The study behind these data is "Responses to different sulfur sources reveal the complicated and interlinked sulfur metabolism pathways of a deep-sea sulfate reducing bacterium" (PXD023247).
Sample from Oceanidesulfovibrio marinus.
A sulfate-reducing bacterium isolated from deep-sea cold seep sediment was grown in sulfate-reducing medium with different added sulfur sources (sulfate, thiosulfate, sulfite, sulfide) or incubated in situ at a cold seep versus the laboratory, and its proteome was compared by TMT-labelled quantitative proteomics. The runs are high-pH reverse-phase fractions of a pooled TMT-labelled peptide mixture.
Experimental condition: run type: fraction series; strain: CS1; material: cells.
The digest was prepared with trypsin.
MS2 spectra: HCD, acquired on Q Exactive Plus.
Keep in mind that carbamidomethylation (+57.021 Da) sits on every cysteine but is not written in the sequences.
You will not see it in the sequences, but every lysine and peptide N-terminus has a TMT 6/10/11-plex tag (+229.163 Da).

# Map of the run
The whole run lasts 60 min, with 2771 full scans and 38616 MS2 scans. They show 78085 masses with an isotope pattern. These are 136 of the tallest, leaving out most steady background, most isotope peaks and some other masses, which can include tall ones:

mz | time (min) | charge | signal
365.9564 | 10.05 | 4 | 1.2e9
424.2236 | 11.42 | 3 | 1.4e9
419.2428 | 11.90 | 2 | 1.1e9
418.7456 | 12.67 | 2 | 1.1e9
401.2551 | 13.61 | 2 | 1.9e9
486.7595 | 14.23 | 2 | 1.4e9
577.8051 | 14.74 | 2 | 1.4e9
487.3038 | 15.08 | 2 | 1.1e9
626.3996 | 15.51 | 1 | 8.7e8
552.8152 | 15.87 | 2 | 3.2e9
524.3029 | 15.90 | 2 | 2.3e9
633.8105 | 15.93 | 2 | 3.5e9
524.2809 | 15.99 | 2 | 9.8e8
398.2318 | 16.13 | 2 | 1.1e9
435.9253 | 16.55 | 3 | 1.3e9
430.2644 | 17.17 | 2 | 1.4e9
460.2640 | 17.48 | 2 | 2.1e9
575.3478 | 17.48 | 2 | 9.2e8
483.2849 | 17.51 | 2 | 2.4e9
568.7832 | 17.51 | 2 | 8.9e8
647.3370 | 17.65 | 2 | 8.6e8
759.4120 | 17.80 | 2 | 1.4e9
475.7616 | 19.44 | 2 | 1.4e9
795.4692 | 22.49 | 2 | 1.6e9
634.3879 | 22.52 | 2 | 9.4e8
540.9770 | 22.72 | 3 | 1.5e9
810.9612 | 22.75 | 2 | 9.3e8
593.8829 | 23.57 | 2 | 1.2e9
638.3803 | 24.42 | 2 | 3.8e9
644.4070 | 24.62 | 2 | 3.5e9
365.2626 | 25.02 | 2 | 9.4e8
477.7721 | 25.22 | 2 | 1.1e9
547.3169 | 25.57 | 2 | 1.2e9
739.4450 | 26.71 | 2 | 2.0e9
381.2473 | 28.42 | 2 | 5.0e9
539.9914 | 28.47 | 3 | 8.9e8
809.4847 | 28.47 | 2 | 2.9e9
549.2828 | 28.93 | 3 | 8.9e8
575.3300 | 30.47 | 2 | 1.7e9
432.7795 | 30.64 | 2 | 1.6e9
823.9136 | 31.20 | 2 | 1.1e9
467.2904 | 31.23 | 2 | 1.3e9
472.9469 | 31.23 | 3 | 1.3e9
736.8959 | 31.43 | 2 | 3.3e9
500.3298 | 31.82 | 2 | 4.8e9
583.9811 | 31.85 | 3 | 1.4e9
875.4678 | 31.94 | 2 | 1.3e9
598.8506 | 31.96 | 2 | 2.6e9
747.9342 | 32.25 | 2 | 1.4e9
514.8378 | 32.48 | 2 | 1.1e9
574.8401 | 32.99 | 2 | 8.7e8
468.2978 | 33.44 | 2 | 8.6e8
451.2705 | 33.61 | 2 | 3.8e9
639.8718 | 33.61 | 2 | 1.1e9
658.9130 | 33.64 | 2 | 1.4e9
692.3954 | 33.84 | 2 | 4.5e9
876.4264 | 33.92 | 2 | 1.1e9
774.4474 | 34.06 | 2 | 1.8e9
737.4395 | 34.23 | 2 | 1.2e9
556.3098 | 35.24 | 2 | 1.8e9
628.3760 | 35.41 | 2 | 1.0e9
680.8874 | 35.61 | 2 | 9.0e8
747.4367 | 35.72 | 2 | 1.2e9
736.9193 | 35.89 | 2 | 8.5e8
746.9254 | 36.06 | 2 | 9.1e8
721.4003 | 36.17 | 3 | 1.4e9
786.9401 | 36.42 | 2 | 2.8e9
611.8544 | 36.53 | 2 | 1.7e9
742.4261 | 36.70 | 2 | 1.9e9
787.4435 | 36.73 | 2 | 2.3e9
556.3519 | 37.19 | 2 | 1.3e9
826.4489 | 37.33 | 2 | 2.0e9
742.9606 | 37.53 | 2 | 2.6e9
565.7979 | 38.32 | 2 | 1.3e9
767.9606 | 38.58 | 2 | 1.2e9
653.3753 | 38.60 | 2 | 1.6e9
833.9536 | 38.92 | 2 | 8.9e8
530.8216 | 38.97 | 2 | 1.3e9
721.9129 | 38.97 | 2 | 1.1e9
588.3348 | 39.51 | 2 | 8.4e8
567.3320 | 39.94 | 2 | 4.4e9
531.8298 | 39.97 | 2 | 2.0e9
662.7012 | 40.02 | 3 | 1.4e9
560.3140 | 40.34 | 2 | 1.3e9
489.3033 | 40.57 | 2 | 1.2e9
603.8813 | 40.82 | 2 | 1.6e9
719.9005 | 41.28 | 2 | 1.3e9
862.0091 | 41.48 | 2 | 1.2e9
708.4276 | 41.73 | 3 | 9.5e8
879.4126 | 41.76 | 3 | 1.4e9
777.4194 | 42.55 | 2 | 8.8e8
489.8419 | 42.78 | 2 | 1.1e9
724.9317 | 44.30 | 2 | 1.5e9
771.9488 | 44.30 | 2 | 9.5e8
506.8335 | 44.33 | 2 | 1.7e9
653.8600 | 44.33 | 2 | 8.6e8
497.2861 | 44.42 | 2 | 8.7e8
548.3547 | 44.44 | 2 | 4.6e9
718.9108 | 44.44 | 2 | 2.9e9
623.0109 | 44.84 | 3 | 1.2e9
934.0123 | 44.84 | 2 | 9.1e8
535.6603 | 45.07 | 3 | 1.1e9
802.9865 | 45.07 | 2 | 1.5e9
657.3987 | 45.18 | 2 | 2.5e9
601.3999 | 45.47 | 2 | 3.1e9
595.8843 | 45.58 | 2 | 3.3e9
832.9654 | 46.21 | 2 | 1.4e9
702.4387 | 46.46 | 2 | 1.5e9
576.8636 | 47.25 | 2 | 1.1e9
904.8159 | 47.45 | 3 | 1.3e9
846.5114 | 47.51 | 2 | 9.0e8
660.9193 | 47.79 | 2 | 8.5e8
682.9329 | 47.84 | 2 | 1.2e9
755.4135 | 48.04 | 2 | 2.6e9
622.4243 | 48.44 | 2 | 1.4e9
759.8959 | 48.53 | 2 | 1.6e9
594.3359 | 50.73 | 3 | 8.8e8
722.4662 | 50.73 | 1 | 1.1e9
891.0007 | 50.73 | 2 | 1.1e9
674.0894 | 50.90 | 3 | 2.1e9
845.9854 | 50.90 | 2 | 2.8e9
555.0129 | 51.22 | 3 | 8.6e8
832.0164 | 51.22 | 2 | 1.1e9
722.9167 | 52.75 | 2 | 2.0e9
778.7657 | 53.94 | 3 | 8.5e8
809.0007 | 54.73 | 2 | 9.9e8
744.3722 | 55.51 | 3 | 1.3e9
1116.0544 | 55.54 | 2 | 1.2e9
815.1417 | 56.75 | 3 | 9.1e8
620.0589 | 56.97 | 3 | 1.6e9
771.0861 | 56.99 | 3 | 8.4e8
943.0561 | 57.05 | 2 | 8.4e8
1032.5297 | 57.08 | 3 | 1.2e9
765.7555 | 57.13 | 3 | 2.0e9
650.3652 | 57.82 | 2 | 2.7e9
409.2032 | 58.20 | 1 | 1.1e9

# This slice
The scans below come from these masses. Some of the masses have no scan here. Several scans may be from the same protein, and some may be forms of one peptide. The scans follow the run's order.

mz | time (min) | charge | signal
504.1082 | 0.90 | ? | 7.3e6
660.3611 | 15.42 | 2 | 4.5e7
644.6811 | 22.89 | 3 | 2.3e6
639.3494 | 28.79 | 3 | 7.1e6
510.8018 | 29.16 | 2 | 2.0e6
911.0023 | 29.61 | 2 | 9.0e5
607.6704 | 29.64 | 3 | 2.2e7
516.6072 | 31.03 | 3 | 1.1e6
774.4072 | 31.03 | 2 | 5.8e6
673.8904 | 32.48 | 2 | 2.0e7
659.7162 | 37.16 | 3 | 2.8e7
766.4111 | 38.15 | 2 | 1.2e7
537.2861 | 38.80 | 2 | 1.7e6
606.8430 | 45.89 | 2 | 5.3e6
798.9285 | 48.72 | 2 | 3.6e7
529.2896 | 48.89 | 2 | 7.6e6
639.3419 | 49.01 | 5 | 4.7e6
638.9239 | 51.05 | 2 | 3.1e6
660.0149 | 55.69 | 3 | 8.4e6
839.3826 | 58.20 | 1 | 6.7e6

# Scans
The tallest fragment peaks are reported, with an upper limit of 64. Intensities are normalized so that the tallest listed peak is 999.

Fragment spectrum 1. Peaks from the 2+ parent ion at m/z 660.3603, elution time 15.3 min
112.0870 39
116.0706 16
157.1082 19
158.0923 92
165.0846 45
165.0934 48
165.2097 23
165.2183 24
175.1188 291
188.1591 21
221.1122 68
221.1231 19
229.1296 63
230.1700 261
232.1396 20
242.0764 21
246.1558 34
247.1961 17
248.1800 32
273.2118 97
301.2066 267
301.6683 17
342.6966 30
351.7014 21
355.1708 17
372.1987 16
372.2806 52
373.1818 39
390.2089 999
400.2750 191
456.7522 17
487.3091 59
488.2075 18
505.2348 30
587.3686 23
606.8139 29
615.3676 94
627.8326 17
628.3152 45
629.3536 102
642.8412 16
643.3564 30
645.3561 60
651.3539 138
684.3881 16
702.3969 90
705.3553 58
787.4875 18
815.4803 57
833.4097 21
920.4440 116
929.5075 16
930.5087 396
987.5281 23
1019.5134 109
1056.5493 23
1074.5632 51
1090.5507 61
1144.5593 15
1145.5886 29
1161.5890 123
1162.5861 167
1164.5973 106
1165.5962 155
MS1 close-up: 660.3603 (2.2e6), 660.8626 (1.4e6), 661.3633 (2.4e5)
Peak annotations: y1 +R (175.1188); y2 +A (246.1558); y4 +GS (390.2089); y5 +D (505.2348); y7 +SL (705.3553); y8 +Q (833.4097); y9 +S (920.4440); y10 +V (1019.5134); b1 +A (301.2066); b2 +V (400.2750); b3 +S (487.3091); b4 +Q (615.3676); b5 +S (702.3969); b6 +L (815.4803); b7 +D (930.5087); b8 +G (987.5281); b9 +S (1074.5632); b10 +A (1145.5886); y1-H2O (157.1082); y1-NH3 (158.0923); y2-NH3 (229.1296); y4-H2O (372.1987); y4-NH3 (373.1818); y5-NH3 (488.2075); b5-H2O (684.3881); b9-H2O (1056.5493); a1 (273.2118); a2 (372.2806); a4 (587.3686); a6 (787.4875); precursor-H2O++ (651.3539); immonium R-NH3 (112.0870); whole tag (230.1700)
Best candidate: AVSQSLDGSAR (confidence 0.99)

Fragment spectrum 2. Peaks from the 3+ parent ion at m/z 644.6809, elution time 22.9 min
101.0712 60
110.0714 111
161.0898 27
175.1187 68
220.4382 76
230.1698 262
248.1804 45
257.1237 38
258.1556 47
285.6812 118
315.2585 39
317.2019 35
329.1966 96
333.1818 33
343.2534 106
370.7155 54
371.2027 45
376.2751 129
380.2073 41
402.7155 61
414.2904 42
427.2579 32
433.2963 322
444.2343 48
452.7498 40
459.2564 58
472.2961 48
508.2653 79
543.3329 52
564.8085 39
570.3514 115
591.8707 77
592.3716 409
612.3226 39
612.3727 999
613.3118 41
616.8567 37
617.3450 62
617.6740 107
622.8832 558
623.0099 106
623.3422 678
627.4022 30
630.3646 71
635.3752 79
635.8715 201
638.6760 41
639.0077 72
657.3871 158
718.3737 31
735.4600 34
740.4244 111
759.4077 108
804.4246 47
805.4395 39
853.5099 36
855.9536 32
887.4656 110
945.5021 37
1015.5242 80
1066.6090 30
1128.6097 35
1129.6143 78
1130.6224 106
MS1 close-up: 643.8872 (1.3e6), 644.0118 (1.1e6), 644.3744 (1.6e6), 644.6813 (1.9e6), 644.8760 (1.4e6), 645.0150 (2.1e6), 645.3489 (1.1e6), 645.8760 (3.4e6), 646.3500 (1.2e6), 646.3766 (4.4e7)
Peak annotations: y1 +K (376.2751); y2 +G (433.2963); y3 +H (570.3514); y3++ (285.6812); y4 +S (657.3871); y4++ (329.1966); y5 +M[+15.9949] (804.4246); y5++ (402.7155); y6++ +L (459.2564); b1 +L (343.2534); b2 +E (472.2961); b3 +A (543.3329); b4 +S (630.3646); b5 +E (759.4077); b6 +Q (887.4656); b7 +Q (1015.5242); b8 +L (1128.6097); y5-CH4SO (740.4244); y5-CH4SO++ (370.7155); y6-CH4SO (853.5099); y6-CH4SO++ (427.2579); a1 (315.2585); precursor-CH4SO+++ (623.3422); precursor-H2O+++ (638.6760); precursor-NH3+++ (639.0077); immonium Q (101.0712); immonium H (110.0714); whole tag (230.1698)
Best candidate: LEASEQQLM[+15.9949]SHGK (confidence 0.99)

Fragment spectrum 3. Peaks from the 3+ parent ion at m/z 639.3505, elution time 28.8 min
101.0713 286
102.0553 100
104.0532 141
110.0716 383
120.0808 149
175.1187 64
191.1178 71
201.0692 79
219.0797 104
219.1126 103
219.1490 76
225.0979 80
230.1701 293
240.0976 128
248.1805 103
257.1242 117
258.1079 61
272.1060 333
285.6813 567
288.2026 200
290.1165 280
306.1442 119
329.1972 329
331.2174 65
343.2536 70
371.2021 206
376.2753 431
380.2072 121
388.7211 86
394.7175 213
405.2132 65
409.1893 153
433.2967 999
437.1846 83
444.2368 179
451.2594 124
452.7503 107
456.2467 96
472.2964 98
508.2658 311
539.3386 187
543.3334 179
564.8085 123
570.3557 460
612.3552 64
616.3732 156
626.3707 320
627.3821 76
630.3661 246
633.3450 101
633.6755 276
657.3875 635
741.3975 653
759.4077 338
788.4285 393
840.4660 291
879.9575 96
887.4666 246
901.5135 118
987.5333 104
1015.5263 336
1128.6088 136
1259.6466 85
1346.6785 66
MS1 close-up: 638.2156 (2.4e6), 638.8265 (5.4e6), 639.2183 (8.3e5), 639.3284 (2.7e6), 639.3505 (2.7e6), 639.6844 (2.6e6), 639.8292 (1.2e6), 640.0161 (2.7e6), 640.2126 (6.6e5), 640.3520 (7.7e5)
Against scan 2, this peptide measures about 15.99 Da lighter. The peaks in common include that scan's b7, b8, y1, y2, y3, y3++, y4 and y4++. Shifted by that mass, divided by the ion's charge: scan 2's y5 to 788.4285, y5++ to 394.7175, y6++ to 451.2594.
Peak annotations: y1 +K (376.2753); y2 +G (433.2967); y3 +H (570.3557); y3++ (285.6813); y4 +S (657.3875); y4++ (329.1972); y5 +M (788.4285); y5++ (394.7175); y6 +L (901.5135); y6++ (451.2594); b1 +L (343.2536); b2 +E (472.2964); b3 +A (543.3334); b4 +S (630.3661); b5 +E (759.4077); b6 +Q (887.4666); b7 +Q (1015.5263); b8 +L (1128.6088); b9 +M (1259.6466); b10 +S (1346.6785); b4-H2O (612.3552); b5-H2O (741.3975); a7 (987.5333); precursor-H2O+++ (633.3450); precursor-NH3+++ (633.6755); internal MS-H2O (201.0692); internal MS (219.0797); internal SH (225.0979); internal EQ-H2O (240.0976); internal QQ (257.1242); internal EQ (258.1079); immonium Q (101.0713); immonium E (102.0553); immonium M (104.0532); immonium H (110.0716); whole tag (230.1701)
Best candidate: LEASEQQLMSHGK (confidence 0.99)

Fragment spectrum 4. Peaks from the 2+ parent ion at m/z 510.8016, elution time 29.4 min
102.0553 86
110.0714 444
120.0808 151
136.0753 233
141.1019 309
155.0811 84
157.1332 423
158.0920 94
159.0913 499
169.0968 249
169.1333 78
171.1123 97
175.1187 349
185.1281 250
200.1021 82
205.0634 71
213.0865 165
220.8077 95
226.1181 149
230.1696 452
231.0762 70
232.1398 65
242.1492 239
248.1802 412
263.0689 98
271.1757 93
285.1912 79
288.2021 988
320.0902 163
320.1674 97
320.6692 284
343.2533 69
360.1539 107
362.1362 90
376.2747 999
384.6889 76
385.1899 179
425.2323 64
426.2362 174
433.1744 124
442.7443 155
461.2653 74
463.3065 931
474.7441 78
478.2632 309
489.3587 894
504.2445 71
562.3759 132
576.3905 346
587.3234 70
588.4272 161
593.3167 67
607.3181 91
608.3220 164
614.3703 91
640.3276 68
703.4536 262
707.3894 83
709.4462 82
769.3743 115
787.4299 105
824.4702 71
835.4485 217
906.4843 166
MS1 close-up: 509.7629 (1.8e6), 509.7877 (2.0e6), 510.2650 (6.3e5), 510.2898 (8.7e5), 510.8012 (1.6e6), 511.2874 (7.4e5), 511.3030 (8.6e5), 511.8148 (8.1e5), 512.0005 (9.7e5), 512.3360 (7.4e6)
Peak annotations: nothing assigned
Best candidate: no confident match

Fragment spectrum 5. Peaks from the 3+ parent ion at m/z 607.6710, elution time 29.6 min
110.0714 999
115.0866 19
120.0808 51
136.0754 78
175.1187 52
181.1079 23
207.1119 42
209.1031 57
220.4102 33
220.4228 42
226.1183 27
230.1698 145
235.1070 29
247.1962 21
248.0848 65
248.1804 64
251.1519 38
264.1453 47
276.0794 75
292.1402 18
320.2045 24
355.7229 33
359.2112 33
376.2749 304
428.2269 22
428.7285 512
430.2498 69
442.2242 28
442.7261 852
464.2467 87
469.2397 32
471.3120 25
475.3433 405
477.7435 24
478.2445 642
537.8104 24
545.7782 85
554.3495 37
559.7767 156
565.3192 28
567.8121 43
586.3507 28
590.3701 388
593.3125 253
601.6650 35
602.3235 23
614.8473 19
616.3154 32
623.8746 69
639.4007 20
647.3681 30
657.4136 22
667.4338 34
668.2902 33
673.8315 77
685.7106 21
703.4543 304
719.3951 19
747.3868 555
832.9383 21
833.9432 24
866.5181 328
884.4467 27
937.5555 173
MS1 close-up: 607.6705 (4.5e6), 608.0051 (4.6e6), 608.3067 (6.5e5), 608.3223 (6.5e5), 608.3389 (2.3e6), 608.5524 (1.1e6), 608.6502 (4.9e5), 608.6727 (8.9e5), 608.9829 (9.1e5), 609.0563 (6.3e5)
Peak annotations: y1 +K (376.2749); y2 +V (475.3433); y3 +D (590.3701); y4 +L (703.4543); y5 +Y (866.5181); y6 +A (937.5555); y7++ +H (537.8104); y9++ +PG (614.8473); b1 +E (359.2112); b2 +A (430.2498); b3 +Y (593.3125); b5 +PG (747.3868); b6 +H (884.4467); b6++ (442.7261); b7++ +A (478.2445); b8++ +Y (559.7767); b9++ +L (616.3154); b10++ +D (673.8315); b7-H2O++ (469.2397); a3 (565.3192); a5 (719.3951); precursor-H2O+++ (601.6650); internal HA-CO (181.1079); internal AY-CO (207.1119); internal HA (209.1031); internal AY (235.1070); internal PGH (292.1402); immonium H (110.0714); immonium Y (136.0754); whole tag (230.1698)
Best candidate: EAYPGHAYLDVK (confidence 0.99)

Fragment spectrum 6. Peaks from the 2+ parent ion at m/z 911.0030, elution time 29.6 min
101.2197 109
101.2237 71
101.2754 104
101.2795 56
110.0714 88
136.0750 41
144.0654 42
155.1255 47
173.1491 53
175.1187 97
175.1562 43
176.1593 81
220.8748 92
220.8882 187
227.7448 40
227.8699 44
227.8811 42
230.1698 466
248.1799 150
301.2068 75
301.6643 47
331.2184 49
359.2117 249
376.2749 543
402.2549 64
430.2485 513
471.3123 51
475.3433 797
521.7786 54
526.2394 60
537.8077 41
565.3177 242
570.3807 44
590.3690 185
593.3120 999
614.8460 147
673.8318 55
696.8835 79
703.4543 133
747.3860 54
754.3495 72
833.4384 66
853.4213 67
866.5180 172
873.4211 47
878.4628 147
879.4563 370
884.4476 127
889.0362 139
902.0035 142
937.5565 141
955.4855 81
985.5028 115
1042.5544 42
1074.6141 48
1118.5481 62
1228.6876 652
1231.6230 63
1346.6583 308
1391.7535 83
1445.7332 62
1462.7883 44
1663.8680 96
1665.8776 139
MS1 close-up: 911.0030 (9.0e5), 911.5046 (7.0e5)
The same neutral mass as scan 5, at another charge and at about the same time. Shared peaks include that scan's y1, y2, y3, y4, y5, y6, y7++ and y9++.
Peak annotations: y1 +K (376.2749); y2 +V (475.3433); y3 +D (590.3690); y4 +L (703.4543); y5 +Y (866.5180); y6 +A (937.5565); y7 +H (1074.6141); y7++ (537.8077); y9 +PG (1228.6876); y9++ (614.8460); y10 +Y (1391.7535); y11 +A (1462.7883); b1 +E (359.2117); b2 +A (430.2485); b3 +Y (593.3120); b5 +PG (747.3860); b6 +H (884.4476); b7 +A (955.4855); b8 +Y (1118.5481); b9 +L (1231.6230); b10 +D (1346.6583); b10++ (673.8318); b11 +V (1445.7332); a1 (331.2184); a2 (402.2549); a3 (565.3177); precursor-H2O++ (902.0035); internal PGHAY (526.2394); immonium H (110.0714); immonium Y (136.0750); whole tag (230.1698)
Best candidate: EAYPGHAYLDVK (confidence 0.99)

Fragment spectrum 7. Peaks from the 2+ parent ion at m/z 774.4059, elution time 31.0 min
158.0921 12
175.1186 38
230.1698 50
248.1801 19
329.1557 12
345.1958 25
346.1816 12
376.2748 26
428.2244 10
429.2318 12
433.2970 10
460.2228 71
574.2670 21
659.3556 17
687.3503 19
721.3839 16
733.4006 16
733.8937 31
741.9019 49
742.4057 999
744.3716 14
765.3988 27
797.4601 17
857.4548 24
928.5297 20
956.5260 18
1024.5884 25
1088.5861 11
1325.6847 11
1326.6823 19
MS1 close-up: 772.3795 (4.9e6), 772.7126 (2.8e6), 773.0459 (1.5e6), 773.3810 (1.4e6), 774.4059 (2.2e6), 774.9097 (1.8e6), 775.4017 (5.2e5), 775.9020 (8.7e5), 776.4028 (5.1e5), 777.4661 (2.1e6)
Peak annotations: y1 +R (175.1186); y4 +GGG (346.1816); y11 (1088.5861); b1 +D (345.1958); b2 +D (460.2228); b3 +N (574.2670); b4 +I (687.3503); b5 +G (744.3716); b6 +L (857.4548); b7 +V (956.5260); y1-NH3 (158.0921); y4-NH3 (329.1557); y5-NH3 (428.2244); y9-CH4SO (797.4601); y11-CH4SO (1024.5884); a4 (659.3556); a7 (928.5297); precursor-CH4SO++ (742.4057); precursor-H2O++ (765.3988); whole tag (230.1698)
Best candidate: DDNIGLVM[+15.9949]VGGGR (confidence 0.99)

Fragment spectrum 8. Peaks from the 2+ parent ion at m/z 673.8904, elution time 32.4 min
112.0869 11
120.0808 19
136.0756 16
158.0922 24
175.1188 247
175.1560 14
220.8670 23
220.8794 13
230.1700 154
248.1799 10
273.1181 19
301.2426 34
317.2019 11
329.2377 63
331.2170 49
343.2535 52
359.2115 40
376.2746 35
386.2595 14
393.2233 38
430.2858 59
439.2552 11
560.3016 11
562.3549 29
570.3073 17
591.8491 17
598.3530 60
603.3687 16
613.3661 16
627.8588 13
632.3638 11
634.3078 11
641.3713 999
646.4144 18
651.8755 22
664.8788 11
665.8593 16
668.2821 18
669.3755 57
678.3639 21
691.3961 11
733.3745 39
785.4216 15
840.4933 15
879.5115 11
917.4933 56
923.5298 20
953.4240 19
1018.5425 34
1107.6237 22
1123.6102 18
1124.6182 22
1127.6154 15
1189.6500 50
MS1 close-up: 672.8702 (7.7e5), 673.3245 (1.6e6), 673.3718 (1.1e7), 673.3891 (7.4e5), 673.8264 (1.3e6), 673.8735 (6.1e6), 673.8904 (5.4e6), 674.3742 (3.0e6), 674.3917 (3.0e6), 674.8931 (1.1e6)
Peak annotations: y1 +K (376.2746); y2 +W (562.3549); y3 +E (691.3961); y5 +PE (917.4933); y6 +T (1018.5425); b1 +V (329.2377); b2 +T (430.2858); b5 +PEE (785.4216); a1 (301.2426); precursor-H2O++ (664.8788); whole tag (230.1700)
Best candidate: VTPEEWK (confidence 0.90)
Another precursor seems to contribute: EM[+15.9949]GAVPLLDR (2+), giving y1 (175.1188); y5 (613.3661); b4 (634.3078); b5 (733.3745); y8 (840.4933)

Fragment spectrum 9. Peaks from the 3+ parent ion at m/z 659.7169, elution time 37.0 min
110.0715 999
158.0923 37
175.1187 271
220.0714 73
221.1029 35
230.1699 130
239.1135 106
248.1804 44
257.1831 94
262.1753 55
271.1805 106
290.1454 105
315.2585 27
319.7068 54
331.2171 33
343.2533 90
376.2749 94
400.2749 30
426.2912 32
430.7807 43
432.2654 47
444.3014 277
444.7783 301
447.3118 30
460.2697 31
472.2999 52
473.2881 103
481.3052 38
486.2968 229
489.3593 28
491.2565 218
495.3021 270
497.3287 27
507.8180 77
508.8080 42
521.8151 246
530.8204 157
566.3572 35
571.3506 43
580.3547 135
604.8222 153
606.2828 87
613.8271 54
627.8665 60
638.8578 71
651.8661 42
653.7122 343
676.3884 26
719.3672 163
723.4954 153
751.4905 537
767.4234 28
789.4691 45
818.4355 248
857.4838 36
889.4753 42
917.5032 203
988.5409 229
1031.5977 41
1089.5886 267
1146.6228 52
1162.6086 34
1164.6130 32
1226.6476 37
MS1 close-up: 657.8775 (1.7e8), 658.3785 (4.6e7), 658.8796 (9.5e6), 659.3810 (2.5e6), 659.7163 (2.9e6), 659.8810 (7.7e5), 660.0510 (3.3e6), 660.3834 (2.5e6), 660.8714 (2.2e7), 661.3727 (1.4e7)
Peak annotations: y1 +R (175.1187); y4 +QTS (491.2565); y5 +D (606.2828); y6 +L (719.3672); y7 +V (818.4355); y8 +V (917.5032); y9 +A (988.5409); y10 +T (1089.5886); y11 +H (1226.6476); y11++ (613.8271); y14++ +PPI (767.4234); b1 +I (343.2533); b2 +T (444.3014); b5 +PPI (751.4905); b6++ +H (444.7783); b7++ +T (495.3021); b8++ +A (530.8204); b9++ +V (580.3547); y1-NH3 (158.0923); y11-H2O++ (604.8222); b2-H2O (426.2912); b7-H2O++ (486.2968); b8-H2O++ (521.8151); b9-H2O++ (571.3506); a1 (315.2585); a5 (723.4954); precursor-H2O+++ (653.7122); internal HT-H2O (221.1029); internal HT (239.1135); immonium H (110.0715); whole tag (230.1699)
Best candidate: ITPPIHTAVVLDQTSR (confidence 0.99)

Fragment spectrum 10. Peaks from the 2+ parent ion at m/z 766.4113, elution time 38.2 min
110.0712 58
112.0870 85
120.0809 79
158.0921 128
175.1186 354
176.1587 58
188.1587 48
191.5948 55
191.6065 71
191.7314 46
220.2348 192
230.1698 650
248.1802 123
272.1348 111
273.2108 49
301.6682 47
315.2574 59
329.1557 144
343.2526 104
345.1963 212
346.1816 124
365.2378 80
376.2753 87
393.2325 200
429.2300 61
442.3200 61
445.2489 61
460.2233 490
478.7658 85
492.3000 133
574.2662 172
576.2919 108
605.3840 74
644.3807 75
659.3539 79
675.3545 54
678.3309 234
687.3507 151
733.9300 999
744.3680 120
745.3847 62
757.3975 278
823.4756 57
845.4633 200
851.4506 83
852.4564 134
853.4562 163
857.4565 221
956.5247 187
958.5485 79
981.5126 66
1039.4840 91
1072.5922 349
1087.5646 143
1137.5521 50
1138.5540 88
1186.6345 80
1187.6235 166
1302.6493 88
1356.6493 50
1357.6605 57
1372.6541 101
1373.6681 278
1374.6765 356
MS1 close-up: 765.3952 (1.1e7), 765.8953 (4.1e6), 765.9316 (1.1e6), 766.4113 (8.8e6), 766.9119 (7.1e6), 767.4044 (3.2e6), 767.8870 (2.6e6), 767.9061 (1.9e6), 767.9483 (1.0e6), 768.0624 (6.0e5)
Relative to scan 7, this peptide measures about 15.99 Da lighter. The peaks in common include scan 7's b2, b3, b4, b5, b6, b7, y1 and y4. Moved by the same mass: scan 7's y11 to 1072.5922.
Peak annotations: y1 +R (175.1186); y4 +GGG (346.1816); y5 +V (445.2489); y6 +M (576.2919); y7 +V (675.3545); y9 +GL (845.4633); y10 +I (958.5485); y11 +N (1072.5922); y12 +D (1187.6235); b1 +D (345.1963); b2 +D (460.2233); b3 +N (574.2662); b4 +I (687.3507); b5 +G (744.3680); b6 +L (857.4565); b7 +V (956.5247); b8 +M (1087.5646); b9 +V (1186.6345); y1-NH3 (158.0921); y3-NH3 (272.1348); y4-NH3 (329.1557); a4 (659.3539); precursor-H2O++ (757.3975); immonium R-NH3 (112.0870); whole tag (230.1698)
Best candidate: DDNIGLVMVGGGR (confidence 0.99)

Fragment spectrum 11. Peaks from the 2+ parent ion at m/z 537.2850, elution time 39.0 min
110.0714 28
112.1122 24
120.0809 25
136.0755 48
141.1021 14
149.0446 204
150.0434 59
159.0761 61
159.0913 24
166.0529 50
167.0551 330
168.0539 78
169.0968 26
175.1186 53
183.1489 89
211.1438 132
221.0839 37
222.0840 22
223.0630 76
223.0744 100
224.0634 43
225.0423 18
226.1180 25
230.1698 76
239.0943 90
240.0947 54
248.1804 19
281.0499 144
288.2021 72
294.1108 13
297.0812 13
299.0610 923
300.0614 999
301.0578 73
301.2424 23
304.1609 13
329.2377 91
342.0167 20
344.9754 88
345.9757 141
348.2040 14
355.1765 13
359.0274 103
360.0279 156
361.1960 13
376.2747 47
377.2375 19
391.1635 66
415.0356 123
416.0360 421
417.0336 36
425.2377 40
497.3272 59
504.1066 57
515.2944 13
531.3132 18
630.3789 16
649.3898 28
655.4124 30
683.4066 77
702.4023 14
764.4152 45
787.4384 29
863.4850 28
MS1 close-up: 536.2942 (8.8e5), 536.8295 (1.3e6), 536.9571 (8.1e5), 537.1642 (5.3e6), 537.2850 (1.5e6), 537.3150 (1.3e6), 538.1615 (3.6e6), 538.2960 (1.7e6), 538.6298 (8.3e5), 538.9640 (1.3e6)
Peak annotations: y1 +M[+15.9949] (166.0529); y2 +G (223.0744); y3 +A (294.1108); y4 +P (391.1635); b1 +V (329.2377); b3 +PA (497.3272); b4 +W (683.4066); y2-CH4SO (159.0761); a1 (301.2424); a4 (655.4124); immonium W (159.0913); whole tag (230.1698)
Best candidate: VPAWPAGM[+15.9949] (confidence 0.75); or something else (confidence 0.25)

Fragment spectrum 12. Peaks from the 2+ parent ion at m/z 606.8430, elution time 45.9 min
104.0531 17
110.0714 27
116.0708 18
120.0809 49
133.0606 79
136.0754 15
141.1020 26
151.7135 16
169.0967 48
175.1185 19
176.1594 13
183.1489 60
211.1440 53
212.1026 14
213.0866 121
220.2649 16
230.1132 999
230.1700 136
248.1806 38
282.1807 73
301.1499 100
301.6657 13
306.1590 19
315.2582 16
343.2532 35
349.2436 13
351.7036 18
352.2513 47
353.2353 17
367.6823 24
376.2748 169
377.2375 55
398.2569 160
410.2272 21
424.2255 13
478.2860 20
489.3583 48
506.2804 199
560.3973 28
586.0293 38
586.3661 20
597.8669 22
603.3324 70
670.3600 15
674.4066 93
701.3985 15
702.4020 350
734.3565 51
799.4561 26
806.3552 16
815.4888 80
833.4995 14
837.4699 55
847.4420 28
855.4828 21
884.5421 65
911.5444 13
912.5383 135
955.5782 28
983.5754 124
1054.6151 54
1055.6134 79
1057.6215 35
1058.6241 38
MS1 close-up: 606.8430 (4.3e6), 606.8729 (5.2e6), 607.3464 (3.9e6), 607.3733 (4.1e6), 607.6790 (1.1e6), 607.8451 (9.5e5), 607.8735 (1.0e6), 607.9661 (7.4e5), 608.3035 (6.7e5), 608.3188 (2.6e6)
Peak annotations: y1 +N (133.0606); y2 +P (230.1132); y3 +A (301.1499); b1 +F (377.2375); b2 +E (506.2804); b3 +P (603.3324); b4 +V (702.4020); b5 +P (799.4561); b6 +I (912.5383); b7 +A (983.5754); y2-H2O (212.1026); y2-NH3 (213.0866); a1 (349.2436); a2 (478.2860); a4 (674.4066); a6 (884.5421); a7 (955.5782); internal AP-CO (141.1020); internal AP (169.0967); internal PI-CO (183.1489); internal PI (211.1440); internal PIA (282.1807); immonium F (120.0809); whole tag (230.1700)
Best candidate: FEPVPIAPN (confidence 0.99)

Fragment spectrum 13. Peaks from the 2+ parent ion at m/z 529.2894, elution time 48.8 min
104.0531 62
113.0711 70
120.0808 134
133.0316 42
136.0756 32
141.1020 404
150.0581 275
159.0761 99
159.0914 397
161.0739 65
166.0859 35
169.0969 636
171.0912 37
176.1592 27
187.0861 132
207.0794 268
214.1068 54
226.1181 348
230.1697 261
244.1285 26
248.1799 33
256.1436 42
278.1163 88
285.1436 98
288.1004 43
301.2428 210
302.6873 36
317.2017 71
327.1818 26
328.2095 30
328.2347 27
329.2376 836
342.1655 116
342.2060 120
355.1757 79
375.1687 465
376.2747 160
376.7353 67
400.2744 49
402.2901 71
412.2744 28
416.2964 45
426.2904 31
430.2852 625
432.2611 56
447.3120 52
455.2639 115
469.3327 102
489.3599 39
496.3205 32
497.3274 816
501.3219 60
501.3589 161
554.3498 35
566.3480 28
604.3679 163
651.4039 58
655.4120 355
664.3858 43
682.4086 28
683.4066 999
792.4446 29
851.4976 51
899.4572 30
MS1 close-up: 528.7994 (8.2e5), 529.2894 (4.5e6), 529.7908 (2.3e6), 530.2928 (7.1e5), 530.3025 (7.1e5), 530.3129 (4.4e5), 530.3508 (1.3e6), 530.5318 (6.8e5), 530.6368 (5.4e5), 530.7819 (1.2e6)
Peak annotations: y1 +M (150.0581); y2 +G (207.0794); y3 +A (278.1163); y4 +P (375.1687); b1 +V (329.2376); b2 +P (426.2904); b3 +A (497.3274); b4 +W (683.4066); b6 +PA (851.4976); a1 (301.2428); a3 (469.3327); a4 (655.4120); internal PA-CO (141.1020); internal PA (169.0969); internal PAG (226.1181); internal PAW (355.1757); immonium M (104.0531); immonium W (159.0914); whole tag (230.1697)
Best candidate: VPAWPAGM (confidence 0.99)

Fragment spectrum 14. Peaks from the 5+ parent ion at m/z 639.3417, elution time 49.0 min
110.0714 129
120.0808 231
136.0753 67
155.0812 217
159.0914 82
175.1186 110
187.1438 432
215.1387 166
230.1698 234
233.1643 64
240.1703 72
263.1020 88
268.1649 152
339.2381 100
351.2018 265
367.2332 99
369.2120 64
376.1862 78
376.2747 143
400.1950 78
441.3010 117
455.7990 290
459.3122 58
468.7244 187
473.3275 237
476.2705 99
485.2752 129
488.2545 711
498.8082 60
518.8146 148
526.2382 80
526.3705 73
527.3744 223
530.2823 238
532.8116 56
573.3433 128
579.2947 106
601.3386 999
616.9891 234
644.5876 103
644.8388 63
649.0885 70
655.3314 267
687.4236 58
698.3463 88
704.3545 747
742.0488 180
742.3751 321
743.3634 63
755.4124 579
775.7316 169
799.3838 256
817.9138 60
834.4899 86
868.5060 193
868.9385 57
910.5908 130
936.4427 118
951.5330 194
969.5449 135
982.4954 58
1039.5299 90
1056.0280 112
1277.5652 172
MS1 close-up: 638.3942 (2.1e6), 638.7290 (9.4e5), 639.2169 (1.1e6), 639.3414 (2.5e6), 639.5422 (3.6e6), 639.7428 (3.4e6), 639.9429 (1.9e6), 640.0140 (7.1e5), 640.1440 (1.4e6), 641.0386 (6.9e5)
Peak annotations: y1 +R (175.1186); y4 +FHA (530.2823); y7 +GPD (799.3838); y7++ (400.1950); y8 +H (936.4427); y8++ (468.7244); y9++ +D (526.2382); y11 +PE (1277.5652); y12++ +K (817.9138); y13+++ +T (579.2947); y14+++ +L (616.9891); y15++ +D (982.4954); y15+++ (655.3314); y16++ +F (1056.0280); y16+++ (704.3545); y17+++ +I (742.0488); y18+++ +T (775.7316); b2 +EE (488.2545); b3 +I (601.3386); b5 +PG (755.4124); b7 +LT (969.5449); b7-H2O (951.5330); a3 (573.3433); internal PG (155.0812); internal LT-CO (187.1438); internal LT (215.1387); internal FD (263.1020); internal IPG (268.1649); internal PGLT (369.2120); internal IFD (376.1862); internal TK-H2O (441.3010); internal TK (459.3122); internal DLTK (687.4236); immonium H (110.0714); immonium F (120.0808); whole tag (230.1698)
Best candidate: EEIPGLTIFDLTKPEDHGPDFHAR (confidence 0.99)

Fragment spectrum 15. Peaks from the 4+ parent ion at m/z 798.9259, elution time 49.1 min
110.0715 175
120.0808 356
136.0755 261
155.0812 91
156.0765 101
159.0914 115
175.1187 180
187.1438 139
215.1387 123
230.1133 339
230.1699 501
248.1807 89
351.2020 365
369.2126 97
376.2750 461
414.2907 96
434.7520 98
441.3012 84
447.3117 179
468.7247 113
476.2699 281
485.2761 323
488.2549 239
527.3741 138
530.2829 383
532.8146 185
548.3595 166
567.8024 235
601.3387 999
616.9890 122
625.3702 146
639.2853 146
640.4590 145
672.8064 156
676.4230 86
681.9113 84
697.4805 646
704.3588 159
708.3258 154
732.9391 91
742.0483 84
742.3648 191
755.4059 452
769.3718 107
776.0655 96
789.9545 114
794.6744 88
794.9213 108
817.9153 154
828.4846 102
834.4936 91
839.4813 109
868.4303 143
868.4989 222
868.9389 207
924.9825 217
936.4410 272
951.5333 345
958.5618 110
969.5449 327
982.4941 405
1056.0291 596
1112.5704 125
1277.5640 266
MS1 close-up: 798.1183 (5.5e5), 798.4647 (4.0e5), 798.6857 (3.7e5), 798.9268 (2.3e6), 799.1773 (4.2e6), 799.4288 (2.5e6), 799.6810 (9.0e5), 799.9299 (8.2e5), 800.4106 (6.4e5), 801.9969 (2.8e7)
The same neutral mass as scan 14, at another charge and at about the same time. The peaks in common include that scan's y8++, y11, y12++, y14+++, y15++, y16++, y16+++ and y17+++.
Peak annotations: y1 +R (175.1187); y4 +FHA (530.2829); y6 +PD (742.3648); y8 +HG (936.4410); y8++ (468.7247); y11 +PED (1277.5640); y11++ (639.2853); y12++ +K (817.9153); y13++ +T (868.4303); y14++ +L (924.9825); y14+++ (616.9890); y15++ +D (982.4941); y16++ +F (1056.0291); y16+++ (704.3588); y17++ +I (1112.5704); y17+++ (742.0483); b2 +EE (488.2549); b3 +I (601.3387); b5 +PG (755.4059); b6 +L (868.4989); b7 +T (969.5449); b13++ (958.5618); b7-H2O (951.5333); internal PG (155.0812); internal LT-CO (187.1438); internal LT (215.1387); internal PGLT (369.2126); immonium H (110.0715); immonium F (120.0808); whole tag (230.1699); y13++ iso1 (868.9389)
Best candidate: EEIPGLTIFDLTKPEDHGPDFHAR (confidence 0.99)

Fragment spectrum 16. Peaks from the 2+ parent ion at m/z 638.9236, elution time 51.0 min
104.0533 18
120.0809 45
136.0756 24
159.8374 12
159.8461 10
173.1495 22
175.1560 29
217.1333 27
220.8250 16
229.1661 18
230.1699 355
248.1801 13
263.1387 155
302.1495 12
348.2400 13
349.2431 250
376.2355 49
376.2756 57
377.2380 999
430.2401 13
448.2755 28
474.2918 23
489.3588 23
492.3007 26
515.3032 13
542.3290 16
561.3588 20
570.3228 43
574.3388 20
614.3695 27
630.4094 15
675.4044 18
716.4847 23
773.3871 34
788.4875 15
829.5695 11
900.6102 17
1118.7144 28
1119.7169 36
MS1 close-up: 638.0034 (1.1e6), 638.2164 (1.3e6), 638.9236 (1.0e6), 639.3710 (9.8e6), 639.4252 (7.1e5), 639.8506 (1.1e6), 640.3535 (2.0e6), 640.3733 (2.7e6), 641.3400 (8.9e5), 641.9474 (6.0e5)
Peak annotations: y1 +K (376.2756); y2 +L (489.3588); y4 +NI (716.4847); y5 +I (829.5695); y6 +A (900.6102); b1 +F (377.2380); b2 +A (448.2755); b3 +I (561.3588); b4 +N (675.4044); b5 +I (788.4875); a1 (349.2431); precursor-NH3++ (630.4094); immonium F (120.0809); whole tag (230.1699)
Best candidate: FAINILK (confidence 0.99)

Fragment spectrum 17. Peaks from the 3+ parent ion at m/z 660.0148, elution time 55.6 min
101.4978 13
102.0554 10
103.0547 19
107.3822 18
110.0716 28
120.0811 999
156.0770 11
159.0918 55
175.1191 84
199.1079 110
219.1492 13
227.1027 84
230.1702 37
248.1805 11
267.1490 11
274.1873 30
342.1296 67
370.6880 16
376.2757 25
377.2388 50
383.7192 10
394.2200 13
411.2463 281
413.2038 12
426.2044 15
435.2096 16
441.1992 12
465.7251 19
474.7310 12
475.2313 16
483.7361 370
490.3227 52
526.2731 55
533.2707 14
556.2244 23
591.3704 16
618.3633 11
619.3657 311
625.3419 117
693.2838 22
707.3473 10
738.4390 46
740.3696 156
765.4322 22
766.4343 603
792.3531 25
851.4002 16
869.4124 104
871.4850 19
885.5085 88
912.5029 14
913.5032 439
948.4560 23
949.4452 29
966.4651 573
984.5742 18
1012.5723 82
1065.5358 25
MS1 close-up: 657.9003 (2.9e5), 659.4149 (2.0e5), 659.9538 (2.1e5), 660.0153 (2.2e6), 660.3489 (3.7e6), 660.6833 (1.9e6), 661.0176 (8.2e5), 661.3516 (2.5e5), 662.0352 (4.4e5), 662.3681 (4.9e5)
Peak annotations: y1 +R (175.1191); y2 +V (274.1873); y3 +H (411.2463); y4 +D (526.2731); y5 +V (625.3419); y6 +D (740.3696); y6++ (370.6880); y7 +E (869.4124); y7++ (435.2096); y8 +P (966.4651); y8++ (483.7361); y9 +V (1065.5358); y9++ (533.2707); b1 +F (377.2388); b2 +L (490.3227); b3 +E (619.3657); b4 +F (766.4343); b5 +F (913.5032); b6 +V (1012.5723); y3-NH3 (394.2200); y7-H2O (851.4002); y7-H2O++ (426.2044); y8-H2O (948.4560); y8-NH3 (949.4452); y8-H2O++ (474.7310); a3 (591.3704); a4 (738.4390); a5 (885.5085); a6 (984.5742); internal PE-CO (199.1079); internal PE (227.1027); internal PED (342.1296); internal VPED (441.1992); internal PEDVD (556.2244); internal PEDVDH (693.2838); immonium E (102.0554); immonium H (110.0716); immonium F (120.0811); whole tag (230.1702)
Best candidate: FLEFFVPEDVDHVR (confidence 0.99)

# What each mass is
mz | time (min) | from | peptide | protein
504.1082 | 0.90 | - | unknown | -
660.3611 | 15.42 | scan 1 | AVSQSLDGSAR | PAS domain S-box protein (A0ABX6NFA0)
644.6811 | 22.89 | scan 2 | LEASEQQLM[+15.9949]SHGK | PAS domain S-box protein (A0ABX6NFA0)
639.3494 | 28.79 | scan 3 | LEASEQQLMSHGK | PAS domain S-box protein (A0ABX6NFA0)
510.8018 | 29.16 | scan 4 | unknown | -
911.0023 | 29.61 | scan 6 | EAYPGHAYLDVK | Glutaredoxin (A0A6P1ZNN6)
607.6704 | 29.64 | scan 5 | EAYPGHAYLDVK | Glutaredoxin (A0A6P1ZNN6)
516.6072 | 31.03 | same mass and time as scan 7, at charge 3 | DDNIGLVM[+15.9949]VGGGR | ABC transporter domain-containing protein (A0A6P1ZLV0)
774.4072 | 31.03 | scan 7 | DDNIGLVM[+15.9949]VGGGR | ABC transporter domain-containing protein (A0A6P1ZLV0)
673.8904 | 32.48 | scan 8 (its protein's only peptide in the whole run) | VTPEEWK | Calcium-binding protein (A0A6P1ZGA0) (rests on one peptide)
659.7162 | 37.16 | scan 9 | ITPPIHTAVVLDQTSR | ABC transporter domain-containing protein (A0A6P1ZLV0)
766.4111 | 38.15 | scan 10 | DDNIGLVMVGGGR | ABC transporter domain-containing protein (A0A6P1ZLV0)
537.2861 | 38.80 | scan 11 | VPAWPAGM[+15.9949] (uncertain) | ABC transporter domain-containing protein (A0A6P1ZLV0), if the peptide is right
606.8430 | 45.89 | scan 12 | FEPVPIAPN | ABC transporter domain-containing protein (A0A6P1ZLV0)
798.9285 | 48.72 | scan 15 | EEIPGLTIFDLTKPEDHGPDFHAR | PAS domain S-box protein (A0ABX6NFA0)
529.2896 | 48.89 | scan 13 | VPAWPAGM | ABC transporter domain-containing protein (A0A6P1ZLV0)
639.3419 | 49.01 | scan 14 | EEIPGLTIFDLTKPEDHGPDFHAR | PAS domain S-box protein (A0ABX6NFA0)
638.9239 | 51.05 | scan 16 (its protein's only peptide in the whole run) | FAINILK | Chemotaxis protein CheW (A0A6P1ZKQ4) (rests on one peptide)
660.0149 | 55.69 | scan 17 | FLEFFVPEDVDHVR | PAS domain S-box protein (A0ABX6NFA0)
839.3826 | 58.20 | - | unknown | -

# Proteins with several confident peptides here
- Scans 1, 2, 3, 14, 15 and 17: 4 peptides of PAS domain S-box protein (E8L03_10195, A0ABX6NFA0). These scans cover residues 194-206, 290-303, 308-318 and 412-435 of its 799 residues.
- Scans 7, 9, 10, 12 and 13: 4 peptides of ABC transporter domain-containing protein (DQK91_05370, A0A6P1ZLV0). These scans cover residues 333-341, 366-381, 403-410 and 611-623 of its 770 residues. Scan 11 may belong here too.